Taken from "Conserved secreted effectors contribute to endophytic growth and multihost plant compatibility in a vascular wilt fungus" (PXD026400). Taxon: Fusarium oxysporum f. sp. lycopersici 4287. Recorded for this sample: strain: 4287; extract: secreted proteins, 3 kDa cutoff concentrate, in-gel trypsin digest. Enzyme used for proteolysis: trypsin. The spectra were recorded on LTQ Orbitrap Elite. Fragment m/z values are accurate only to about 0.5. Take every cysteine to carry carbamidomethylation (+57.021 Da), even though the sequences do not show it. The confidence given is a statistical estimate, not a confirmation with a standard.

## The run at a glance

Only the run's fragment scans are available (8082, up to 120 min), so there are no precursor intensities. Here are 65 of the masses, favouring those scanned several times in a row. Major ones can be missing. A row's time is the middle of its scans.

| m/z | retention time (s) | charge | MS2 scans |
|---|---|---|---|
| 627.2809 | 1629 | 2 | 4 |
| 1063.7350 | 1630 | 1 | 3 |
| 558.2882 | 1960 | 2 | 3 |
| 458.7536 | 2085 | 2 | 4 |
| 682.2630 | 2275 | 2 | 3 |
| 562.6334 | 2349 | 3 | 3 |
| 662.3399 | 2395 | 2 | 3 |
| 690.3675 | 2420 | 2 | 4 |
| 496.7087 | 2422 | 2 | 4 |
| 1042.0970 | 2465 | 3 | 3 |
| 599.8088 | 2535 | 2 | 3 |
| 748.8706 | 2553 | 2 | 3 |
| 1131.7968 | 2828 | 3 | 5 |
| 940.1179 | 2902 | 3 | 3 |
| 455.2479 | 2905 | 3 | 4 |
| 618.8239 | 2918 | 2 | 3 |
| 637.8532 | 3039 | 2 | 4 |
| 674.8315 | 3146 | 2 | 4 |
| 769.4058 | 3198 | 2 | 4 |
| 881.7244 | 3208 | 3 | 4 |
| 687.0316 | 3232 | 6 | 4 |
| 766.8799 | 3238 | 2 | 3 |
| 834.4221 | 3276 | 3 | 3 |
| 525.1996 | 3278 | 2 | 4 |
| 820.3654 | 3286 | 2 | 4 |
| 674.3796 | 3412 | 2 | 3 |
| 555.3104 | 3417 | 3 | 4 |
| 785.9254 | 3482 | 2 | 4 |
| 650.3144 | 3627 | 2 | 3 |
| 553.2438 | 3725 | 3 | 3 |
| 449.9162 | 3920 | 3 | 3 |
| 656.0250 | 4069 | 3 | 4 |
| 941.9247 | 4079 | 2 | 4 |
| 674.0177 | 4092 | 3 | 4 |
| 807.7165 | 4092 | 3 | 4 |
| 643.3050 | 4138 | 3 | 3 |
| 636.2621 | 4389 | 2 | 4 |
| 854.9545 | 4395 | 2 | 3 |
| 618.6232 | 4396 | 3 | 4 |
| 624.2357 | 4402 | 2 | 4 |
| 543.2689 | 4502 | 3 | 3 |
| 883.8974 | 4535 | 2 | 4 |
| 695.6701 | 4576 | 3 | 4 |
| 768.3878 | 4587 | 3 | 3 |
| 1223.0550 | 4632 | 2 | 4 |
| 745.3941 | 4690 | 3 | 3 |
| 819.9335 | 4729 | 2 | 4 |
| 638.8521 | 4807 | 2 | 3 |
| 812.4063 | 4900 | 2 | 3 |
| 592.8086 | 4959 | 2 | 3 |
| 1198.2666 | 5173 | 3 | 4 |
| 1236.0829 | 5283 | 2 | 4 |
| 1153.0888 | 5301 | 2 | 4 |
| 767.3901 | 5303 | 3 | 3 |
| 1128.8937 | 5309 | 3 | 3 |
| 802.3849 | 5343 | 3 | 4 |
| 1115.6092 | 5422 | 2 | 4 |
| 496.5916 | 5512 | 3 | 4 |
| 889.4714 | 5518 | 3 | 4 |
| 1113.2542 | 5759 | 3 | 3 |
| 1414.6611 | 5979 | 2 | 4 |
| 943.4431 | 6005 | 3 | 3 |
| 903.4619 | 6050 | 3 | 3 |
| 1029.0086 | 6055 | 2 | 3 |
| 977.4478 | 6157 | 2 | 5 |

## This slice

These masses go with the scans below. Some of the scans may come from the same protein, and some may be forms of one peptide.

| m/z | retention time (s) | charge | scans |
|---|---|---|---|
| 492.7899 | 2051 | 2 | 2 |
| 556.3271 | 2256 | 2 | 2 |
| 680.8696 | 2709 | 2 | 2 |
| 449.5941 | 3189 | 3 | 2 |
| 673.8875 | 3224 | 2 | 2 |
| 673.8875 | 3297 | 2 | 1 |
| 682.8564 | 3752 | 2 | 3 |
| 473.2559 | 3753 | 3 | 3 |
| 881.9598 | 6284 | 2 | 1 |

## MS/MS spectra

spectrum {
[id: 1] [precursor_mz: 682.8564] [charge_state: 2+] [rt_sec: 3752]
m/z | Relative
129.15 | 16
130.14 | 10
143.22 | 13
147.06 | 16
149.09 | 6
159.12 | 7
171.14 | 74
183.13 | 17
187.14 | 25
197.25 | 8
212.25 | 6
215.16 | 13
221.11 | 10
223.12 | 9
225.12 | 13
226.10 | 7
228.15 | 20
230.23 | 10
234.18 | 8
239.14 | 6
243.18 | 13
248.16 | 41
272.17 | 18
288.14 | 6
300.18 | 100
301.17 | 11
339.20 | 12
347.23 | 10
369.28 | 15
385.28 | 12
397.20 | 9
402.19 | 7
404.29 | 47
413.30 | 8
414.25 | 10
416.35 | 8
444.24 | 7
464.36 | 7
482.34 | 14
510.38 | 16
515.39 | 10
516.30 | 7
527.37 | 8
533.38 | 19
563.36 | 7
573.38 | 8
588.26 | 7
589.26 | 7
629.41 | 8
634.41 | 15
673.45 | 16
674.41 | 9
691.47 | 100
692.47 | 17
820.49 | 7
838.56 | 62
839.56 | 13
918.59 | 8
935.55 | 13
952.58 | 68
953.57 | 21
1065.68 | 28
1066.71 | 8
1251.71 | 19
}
Marked peaks: 147.06 y1 +K; 248.16 y2 +T; 347.23 y3 +V; 404.29 y4 +G; 533.38 y5 +E; 634.41 y6 +T; 691.47 y7 +G; 838.56 y8 +F; 952.58 y9 +N; 1065.68 y10 +L; 1251.71 y12 +GE; 171.14 b2 +LG; 300.18 b3 +E; 413.30 b4 +L; 527.37 b5 +N; 129.15 y1-18; 230.23 y2-18; 515.39 y5-18; 673.45 y7-18; 820.49 y8-18; 935.55 y9-17; 510.38 b5-17; 143.22 a2; 272.17 a3; 385.28 a4; 692.47 y7 M+1; 839.56 y8 M+1; 953.57 y9 M+1; 1066.71 y10 M+1
Match: LGELNFGTEGVTK, probability 0.99

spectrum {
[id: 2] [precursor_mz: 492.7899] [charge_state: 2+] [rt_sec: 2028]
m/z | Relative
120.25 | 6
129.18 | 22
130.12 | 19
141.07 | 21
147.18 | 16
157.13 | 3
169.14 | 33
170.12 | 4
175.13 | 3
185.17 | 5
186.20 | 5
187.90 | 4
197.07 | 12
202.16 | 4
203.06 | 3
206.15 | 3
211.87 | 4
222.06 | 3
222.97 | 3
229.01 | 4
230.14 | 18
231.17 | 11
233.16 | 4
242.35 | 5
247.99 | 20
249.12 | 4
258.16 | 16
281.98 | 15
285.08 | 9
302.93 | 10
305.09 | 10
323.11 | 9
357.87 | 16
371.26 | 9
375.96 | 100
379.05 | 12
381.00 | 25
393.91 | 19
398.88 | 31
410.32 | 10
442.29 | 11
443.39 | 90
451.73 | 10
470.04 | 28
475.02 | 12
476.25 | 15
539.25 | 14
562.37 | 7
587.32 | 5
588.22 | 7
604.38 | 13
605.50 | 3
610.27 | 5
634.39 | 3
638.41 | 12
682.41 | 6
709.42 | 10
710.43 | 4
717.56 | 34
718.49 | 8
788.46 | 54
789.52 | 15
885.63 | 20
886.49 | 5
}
Marked peaks: 147.18 y1 +K; 247.99 y2 +T; 476.25 y4 +EV; 604.38 y5 +Q; 302.93 y5^2; 717.56 y6 +L; 788.46 y7 +A; 885.63 y8 +P; 443.39 y8^2; 197.07 b2 +VP; 638.41 b6; 129.18 y1-18; 587.32 y5-17; 169.14 a2; 605.50 y5 M+1; 718.49 y6 M+1; 789.52 y7 M+1; 886.49 y8 M+1
Match: VPALQEVTK, probability 0.99

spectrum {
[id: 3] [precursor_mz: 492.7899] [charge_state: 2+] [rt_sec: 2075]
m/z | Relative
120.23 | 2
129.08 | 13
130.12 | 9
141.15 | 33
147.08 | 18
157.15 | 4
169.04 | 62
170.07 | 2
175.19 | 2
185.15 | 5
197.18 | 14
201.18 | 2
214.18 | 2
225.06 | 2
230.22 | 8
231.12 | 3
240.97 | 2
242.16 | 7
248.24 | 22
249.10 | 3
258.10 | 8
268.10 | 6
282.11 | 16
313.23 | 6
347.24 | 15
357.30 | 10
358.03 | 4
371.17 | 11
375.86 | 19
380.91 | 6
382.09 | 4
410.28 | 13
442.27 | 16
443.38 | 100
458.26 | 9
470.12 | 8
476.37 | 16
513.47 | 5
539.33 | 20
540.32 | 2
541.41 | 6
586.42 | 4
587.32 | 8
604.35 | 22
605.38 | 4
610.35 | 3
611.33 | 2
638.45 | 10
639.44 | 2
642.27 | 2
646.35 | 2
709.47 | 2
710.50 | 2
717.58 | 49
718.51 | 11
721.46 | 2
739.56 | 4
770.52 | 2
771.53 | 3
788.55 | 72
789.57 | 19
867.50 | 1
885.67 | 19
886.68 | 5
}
Same precursor as scan 2. Shared peaks include scan 2's y1, y2, y4, y5, y6, y7, y8 and y8^2.
Marked peaks: 147.08 y1 +K; 248.24 y2 +T; 347.24 y3 +V; 476.37 y4 +E; 604.35 y5 +Q; 717.58 y6 +L; 788.55 y7 +A; 885.67 y8 +P; 443.38 y8^2; 197.18 b2 +VP; 268.10 b3 +A; 638.45 b6 +LQE; 230.22 y2-18; 458.26 y4-18; 586.42 y5-18; 587.32 y5-17; 770.52 y7-18; 771.53 y7-17; 169.04 a2; 709.47 a7; 605.38 y5 M+1; 639.44 b6 M+1; 718.51 y6 M+1; 789.57 y7 M+1; 886.68 y8 M+1
Match: VPALQEVTK, probability 0.99

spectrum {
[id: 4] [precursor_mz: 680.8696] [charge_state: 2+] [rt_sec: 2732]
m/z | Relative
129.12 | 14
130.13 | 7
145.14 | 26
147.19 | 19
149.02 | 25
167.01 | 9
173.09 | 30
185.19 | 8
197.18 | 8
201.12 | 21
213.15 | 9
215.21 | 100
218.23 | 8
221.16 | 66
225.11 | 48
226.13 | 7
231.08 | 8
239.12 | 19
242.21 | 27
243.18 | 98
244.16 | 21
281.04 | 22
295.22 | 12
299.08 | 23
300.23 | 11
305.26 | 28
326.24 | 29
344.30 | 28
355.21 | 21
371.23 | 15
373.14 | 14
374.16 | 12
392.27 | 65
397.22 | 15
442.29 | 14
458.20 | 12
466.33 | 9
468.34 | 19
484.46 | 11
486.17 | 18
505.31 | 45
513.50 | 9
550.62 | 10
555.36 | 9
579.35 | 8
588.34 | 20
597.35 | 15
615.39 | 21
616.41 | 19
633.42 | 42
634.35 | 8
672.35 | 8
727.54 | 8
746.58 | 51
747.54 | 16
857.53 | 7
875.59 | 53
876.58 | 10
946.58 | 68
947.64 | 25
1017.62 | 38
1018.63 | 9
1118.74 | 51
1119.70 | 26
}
Marked peaks: 147.19 y1 +K; 218.23 y2 +A; 305.26 y3 +S; 392.27 y4 +S; 505.31 y5 +I; 633.42 y6 +Q; 746.58 y7 +I; 875.59 y8 +E; 946.58 y9 +A; 1017.62 y10 +A; 1118.74 y11 +T; 243.18 b2 +LE; 344.30 b3 +T; 486.17 b5 +AA; 615.39 b6 +E; 129.12 y1-18; 857.53 y8-18; 225.11 b2-18; 326.24 b3-18; 397.22 b4-18; 468.34 b5-18; 597.35 b6-18; 215.21 a2; 634.35 y6 M+1; 747.54 y7 M+1; 876.58 y8 M+1; 947.64 y9 M+1; 1018.63 y10 M+1; 1119.70 y11 M+1
Match: LETAAEIQISSAK, probability 0.99

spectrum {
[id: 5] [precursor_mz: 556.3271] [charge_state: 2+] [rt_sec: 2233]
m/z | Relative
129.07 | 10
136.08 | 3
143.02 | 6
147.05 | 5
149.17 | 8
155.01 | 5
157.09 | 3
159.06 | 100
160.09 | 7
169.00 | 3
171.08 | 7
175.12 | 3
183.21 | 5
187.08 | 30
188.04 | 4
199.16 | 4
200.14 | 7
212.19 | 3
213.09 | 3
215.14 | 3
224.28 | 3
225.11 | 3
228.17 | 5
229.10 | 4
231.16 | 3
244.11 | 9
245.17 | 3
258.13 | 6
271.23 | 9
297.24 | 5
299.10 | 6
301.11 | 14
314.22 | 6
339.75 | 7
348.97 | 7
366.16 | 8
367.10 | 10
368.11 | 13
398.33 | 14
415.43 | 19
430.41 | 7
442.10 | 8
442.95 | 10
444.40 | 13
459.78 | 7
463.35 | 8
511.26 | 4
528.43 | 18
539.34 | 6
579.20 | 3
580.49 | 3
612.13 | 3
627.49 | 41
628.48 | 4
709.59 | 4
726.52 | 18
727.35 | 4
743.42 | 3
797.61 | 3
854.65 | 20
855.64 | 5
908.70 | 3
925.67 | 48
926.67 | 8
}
Marked peaks: 244.11 y2 +PK; 301.11 y3 +G; 415.43 y4 +N; 528.43 y5 +I; 627.49 y6 +V; 726.52 y7 +V; 797.61 y8 +A; 854.65 y9 +G; 925.67 y10 +A; 463.35 y10^2; 187.08 b2 +SV; 398.33 y4-17; 709.59 y7-17; 908.70 y10-17; 297.24 b4-18; 159.06 a2; 628.48 y6 M+1; 727.35 y7 M+1; 855.64 y9 M+1; 926.67 y10 M+1
Match: SVAGAVVINGPK, probability 0.99

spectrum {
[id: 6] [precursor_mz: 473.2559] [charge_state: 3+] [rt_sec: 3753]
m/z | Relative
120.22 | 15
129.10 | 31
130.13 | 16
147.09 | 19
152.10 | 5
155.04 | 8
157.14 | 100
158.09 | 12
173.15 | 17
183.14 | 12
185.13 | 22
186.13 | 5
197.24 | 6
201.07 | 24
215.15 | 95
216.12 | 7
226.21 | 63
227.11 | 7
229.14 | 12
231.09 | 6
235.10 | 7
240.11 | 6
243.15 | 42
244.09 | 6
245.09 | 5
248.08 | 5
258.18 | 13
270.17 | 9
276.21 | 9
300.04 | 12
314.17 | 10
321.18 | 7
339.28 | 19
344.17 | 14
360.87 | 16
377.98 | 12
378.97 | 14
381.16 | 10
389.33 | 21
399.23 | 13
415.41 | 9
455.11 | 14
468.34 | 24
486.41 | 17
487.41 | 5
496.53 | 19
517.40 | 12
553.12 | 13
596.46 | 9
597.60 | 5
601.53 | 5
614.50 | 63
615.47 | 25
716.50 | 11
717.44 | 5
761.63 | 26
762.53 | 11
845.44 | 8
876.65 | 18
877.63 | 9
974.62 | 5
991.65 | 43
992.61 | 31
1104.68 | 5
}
Marked peaks: 147.09 y1 +K; 276.21 y2 +E; 389.33 y3 +L; 517.40 y4 +K; 614.50 y5 +P; 761.63 y6 +F; 381.16 y6^2; 876.65 y7 +D; 991.65 y8 +D; 496.53 y8^2; 1104.68 y9 +I; 553.12 y9^2; 243.15 b2 +LE; 314.17 b3 +A; 129.10 y1-18; 258.18 y2-18; 596.46 y5-18; 974.62 y8-17; 215.15 a2; 120.22 imm. F; 615.47 y5 M+1; 762.53 y6 M+1; 877.63 y7 M+1; 992.61 y8 M+1
Match: LEAIDDFPKLEK, probability 0.99

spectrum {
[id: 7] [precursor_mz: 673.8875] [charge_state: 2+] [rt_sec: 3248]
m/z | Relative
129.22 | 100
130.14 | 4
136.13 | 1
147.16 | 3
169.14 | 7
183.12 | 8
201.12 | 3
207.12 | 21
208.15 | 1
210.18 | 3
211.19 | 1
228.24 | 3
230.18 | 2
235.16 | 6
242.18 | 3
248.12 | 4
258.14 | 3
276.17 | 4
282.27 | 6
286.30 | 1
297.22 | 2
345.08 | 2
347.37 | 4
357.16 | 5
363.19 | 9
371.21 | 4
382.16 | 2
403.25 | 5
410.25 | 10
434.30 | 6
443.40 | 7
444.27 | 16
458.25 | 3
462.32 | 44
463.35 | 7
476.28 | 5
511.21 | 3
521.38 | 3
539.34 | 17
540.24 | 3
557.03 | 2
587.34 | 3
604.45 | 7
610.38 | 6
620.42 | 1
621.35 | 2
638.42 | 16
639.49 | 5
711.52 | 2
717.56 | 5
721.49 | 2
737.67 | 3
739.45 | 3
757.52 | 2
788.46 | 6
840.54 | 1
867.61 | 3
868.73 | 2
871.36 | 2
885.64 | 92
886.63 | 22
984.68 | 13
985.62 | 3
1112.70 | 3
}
Compared with scan 2, the neutral mass is about 362.20 Da heavier. Recurring here: scan 2's y1, y2, y4, y5, y6, y7, y8 and y8^2.
Marked peaks: 147.16 y1 +K; 248.12 y2 +T; 347.37 y3 +V; 476.28 y4 +E; 604.45 y5 +Q; 717.56 y6 +L; 788.46 y7 +A; 885.64 y8 +P; 443.40 y8^2; 984.68 y9 +V; 1112.70 y10 +K; 235.16 b2 +SF; 363.19 b3 +K; 462.32 b4 +V; 129.22 y1-18; 458.25 y4-18; 587.34 y5-17; 867.61 y8-18; 444.27 b4-18; 207.12 a2; 463.35 b4 M+1; 886.63 y8 M+1; 985.62 y9 M+1
Match: SFKVPALQEVTK, probability 0.99

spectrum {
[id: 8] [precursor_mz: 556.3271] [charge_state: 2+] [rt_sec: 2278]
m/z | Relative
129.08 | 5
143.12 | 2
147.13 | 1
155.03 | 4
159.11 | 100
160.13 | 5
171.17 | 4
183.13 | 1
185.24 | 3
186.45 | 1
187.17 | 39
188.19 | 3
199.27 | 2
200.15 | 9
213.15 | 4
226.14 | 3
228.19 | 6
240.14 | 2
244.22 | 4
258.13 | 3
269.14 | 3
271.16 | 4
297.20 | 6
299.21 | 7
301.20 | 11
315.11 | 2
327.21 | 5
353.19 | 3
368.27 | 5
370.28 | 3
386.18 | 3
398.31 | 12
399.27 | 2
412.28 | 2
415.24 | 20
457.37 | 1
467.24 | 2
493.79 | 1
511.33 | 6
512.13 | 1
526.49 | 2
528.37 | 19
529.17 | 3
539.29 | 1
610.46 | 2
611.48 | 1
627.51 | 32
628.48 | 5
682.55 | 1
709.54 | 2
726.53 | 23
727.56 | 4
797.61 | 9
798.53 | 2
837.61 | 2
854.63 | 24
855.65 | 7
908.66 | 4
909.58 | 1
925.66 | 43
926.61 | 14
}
Same precursor as scan 5. Recurring here: scan 5's y3, y4, y5, y6, y7, y8, y9 and y10.
Marked peaks: 244.22 y2 +PK; 301.20 y3 +G; 415.24 y4 +N; 528.37 y5 +I; 627.51 y6 +V; 726.53 y7 +V; 797.61 y8 +A; 854.63 y9 +G; 925.66 y10 +A; 187.17 b2 +SV; 258.13 b3 +A; 315.11 b4 +G; 386.18 b5 +A; 129.08 y1-18; 226.14 y2-18; 398.31 y4-17; 511.33 y5-17; 837.61 y9-17; 908.66 y10-17; 240.14 b3-18; 297.20 b4-18; 368.27 b5-18; 467.24 b6-18; 159.11 a2; 512.13 y5-17 M+1; 529.17 y5 M+1; 628.48 y6 M+1; 727.56 y7 M+1; 798.53 y8 M+1; 855.65 y9 M+1; 909.58 y10-17 M+1; 926.61 y10 M+1
Match: SVAGAVVINGPK, probability 0.99

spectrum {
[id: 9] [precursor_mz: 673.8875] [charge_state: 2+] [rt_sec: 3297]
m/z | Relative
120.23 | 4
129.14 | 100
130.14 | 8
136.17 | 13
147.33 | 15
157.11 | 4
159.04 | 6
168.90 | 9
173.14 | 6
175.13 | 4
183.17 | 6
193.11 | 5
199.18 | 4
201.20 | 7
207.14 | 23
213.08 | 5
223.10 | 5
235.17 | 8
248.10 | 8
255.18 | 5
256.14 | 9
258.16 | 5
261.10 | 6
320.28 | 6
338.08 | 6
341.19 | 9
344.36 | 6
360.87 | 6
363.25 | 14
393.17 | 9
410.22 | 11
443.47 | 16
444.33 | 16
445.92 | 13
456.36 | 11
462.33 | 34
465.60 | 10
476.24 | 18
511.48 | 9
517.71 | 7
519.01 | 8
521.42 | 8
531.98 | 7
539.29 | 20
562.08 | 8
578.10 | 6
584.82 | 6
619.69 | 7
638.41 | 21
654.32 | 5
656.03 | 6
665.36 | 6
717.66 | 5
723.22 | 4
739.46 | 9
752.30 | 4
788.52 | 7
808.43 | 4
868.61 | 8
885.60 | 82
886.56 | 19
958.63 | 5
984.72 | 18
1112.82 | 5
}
The same precursor as scan 7. The peaks in common include that scan's y2, y4, y6, y7, y8, y8^2, y9 and y10.
Marked peaks: 147.33 y1 +K; 248.10 y2 +T; 476.24 y4 +EV; 717.66 y6 +LQ; 788.52 y7 +A; 885.60 y8 +P; 443.47 y8^2; 984.72 y9 +V; 1112.82 y10 +K; 235.17 b2 +SF; 363.25 b3 +K; 462.33 b4 +V; 129.14 y1-18; 868.61 y8-17; 207.14 a2; 120.23 imm. F; 886.56 y8 M+1
Match: SFKVPALQEVTK, probability 0.99

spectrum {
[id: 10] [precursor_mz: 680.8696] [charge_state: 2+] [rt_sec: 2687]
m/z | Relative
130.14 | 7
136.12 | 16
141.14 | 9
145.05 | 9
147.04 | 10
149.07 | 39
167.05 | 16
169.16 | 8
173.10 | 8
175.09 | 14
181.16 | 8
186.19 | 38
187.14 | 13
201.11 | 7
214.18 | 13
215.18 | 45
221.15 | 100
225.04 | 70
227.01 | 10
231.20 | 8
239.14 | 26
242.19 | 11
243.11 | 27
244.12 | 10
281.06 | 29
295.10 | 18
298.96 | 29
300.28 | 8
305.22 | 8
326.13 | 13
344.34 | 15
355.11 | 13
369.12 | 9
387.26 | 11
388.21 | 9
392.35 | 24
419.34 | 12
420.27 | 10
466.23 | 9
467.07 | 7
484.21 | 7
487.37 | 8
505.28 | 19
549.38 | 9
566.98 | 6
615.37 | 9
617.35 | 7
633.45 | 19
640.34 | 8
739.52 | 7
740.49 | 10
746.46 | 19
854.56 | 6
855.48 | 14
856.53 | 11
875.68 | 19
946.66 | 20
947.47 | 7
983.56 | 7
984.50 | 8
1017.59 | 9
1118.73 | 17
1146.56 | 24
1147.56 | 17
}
The same precursor as scan 4. Recurring here: that scan's y4, y5, y6, y7, y8, y9, y10 and y11.
Marked peaks: 147.04 y1 +K; 305.22 y3 +SA; 392.35 y4 +S; 505.28 y5 +I; 633.45 y6 +Q; 746.46 y7 +I; 875.68 y8 +E; 946.66 y9 +A; 1017.59 y10 +A; 1118.73 y11 +T; 243.11 b2 +LE; 344.34 b3 +T; 615.37 b6 +AAE; 130.14 y1-17; 201.11 y2-17; 487.37 y5-18; 225.04 b2-18; 326.13 b3-18; 215.18 a2; 387.26 a4; 947.47 y9 M+1
Match: LETAAEIQISSAK, probability 0.99

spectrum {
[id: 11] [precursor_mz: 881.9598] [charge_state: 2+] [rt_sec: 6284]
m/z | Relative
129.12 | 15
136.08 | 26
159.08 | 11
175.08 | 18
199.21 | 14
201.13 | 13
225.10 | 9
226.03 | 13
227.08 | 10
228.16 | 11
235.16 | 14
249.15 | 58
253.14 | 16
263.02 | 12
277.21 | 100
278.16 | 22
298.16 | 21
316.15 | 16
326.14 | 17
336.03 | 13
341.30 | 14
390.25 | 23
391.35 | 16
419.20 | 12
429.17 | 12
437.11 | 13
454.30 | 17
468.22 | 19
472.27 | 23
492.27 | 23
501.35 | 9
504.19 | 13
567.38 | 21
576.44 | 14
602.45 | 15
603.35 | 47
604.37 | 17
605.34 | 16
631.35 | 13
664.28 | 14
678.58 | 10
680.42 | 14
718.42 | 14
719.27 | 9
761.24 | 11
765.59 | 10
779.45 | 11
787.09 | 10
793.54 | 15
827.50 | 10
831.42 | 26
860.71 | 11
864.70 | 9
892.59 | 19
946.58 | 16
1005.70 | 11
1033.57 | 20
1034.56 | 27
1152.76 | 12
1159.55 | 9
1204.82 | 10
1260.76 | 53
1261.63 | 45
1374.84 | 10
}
Marked peaks: 175.08 y1 +R; 603.35 y5; 718.42 y6 +D; 831.42 y7 +I; 946.58 y8 +D; 1033.57 y9 +S; 602.45 y11^2 +GL; 1260.76 y12 +G; 277.21 b2 +IY; 390.25 b3 +L; 472.27 y4-17; 249.15 a2; 136.08 imm. Y; 159.08 imm. W; 604.37 y5 M+1; 719.27 y6 M+1; 1261.63 y12 M+1
Match: IYLLGGLSDIDNGAWR, probability 0.99

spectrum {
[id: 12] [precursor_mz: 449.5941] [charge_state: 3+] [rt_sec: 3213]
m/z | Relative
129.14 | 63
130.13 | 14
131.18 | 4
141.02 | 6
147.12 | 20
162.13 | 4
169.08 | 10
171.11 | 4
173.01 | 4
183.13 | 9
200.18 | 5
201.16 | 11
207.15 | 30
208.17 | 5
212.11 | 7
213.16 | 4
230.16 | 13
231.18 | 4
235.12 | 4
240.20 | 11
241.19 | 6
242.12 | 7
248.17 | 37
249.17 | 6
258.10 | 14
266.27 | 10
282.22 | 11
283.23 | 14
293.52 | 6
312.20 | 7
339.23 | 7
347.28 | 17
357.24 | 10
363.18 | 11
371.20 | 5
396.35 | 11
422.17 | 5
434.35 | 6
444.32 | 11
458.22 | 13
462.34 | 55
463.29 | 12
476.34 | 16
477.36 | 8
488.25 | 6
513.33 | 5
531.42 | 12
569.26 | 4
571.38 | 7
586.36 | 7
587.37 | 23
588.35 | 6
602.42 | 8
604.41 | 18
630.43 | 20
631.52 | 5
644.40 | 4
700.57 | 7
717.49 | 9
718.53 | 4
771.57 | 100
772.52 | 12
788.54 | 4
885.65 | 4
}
The same neutral mass as scan 7, in a different charge state. Recurring here: scan 7's y1, y2, y3, y4, y5, y6, y7 and y8.
Marked peaks: 147.12 y1 +K; 248.17 y2 +T; 347.28 y3 +V; 476.34 y4 +E; 604.41 y5 +Q; 717.49 y6 +L; 788.54 y7 +A; 885.65 y8 +P; 235.12 b2 +SF; 363.18 b3 +K; 462.34 b4 +V; 129.14 y1-18; 230.16 y2-18; 458.22 y4-18; 586.36 y5-18; 587.37 y5-17; 444.32 b4-18; 207.15 a2; 531.42 a5; 630.43 b6 or y11^2; 463.29 b4 M+1; 588.35 y5-17 M+1; 718.53 y6 M+1
Match: SFKVPALQEVTK, probability 0.99

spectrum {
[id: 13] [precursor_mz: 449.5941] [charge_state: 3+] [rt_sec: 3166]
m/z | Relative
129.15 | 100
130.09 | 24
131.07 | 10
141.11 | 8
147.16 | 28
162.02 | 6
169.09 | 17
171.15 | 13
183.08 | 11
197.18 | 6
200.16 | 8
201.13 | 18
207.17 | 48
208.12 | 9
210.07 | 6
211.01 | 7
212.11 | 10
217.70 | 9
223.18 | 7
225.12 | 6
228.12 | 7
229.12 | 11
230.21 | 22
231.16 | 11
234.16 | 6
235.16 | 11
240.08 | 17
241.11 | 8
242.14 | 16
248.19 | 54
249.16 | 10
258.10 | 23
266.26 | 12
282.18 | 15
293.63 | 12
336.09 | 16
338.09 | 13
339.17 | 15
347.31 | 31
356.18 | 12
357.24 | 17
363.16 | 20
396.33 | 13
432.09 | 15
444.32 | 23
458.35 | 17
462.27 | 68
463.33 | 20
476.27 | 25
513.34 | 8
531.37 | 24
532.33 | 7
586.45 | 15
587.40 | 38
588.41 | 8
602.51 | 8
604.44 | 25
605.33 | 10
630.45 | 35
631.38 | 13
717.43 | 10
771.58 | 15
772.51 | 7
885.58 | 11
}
Same precursor as scan 12. Recurring here: scan 12's b4, y1, y2, y3, y4, y5, y6 and y8.
Marked peaks: 147.16 y1 +K; 248.19 y2 +T; 347.31 y3 +V; 476.27 y4 +E; 604.44 y5 +Q; 717.43 y6 +L; 885.58 y8 +PA; 235.16 b2 +SF; 363.16 b3 +K; 462.27 b4 +V; 129.15 y1-18; 230.21 y2-18; 444.32 b4-18; 207.17 a2; 531.37 a5; 630.45 y11^2 or b6; 463.33 b4 M+1; 605.33 y5 M+1
Match: SFKVPALQEVTK, probability 0.99

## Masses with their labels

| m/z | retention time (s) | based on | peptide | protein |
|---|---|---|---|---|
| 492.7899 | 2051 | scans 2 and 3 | VPALQEVTK | Protein ecm33 (A0A420P9N5) |
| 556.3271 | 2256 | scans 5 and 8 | SVAGAVVINGPK | Protein ecm33 (A0A420P9N5) |
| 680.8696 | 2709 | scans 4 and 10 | LETAAEIQISSAK | Protein ecm33 (A0A420P9N5) |
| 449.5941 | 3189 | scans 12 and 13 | SFKVPALQEVTK | Protein ecm33 (A0A420P9N5) |
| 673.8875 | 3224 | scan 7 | SFKVPALQEVTK | Protein ecm33 (A0A420P9N5) |
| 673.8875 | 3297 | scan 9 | SFKVPALQEVTK | Protein ecm33 (A0A420P9N5) |
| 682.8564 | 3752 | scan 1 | LGELNFGTEGVTK | Protein ecm33 (A0A420P9N5) |
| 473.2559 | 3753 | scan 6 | LEAIDDFPKLEK | Protein ecm33 (A0A420P9N5) |
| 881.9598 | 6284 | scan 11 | IYLLGGLSDIDNGAWR | Kelch-like protein terF (A0A0J9WL64) |

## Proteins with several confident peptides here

- Scans 1, 2, 3, 4, 5, 6, 7, 8, 9, 10, 12 and 13: 6 peptides of Protein ecm33 (BFJ68_g7711, A0A420P9N5). These scans cover residues 50-61, 120-132, 196-220 and 276-287 of its 398 residues.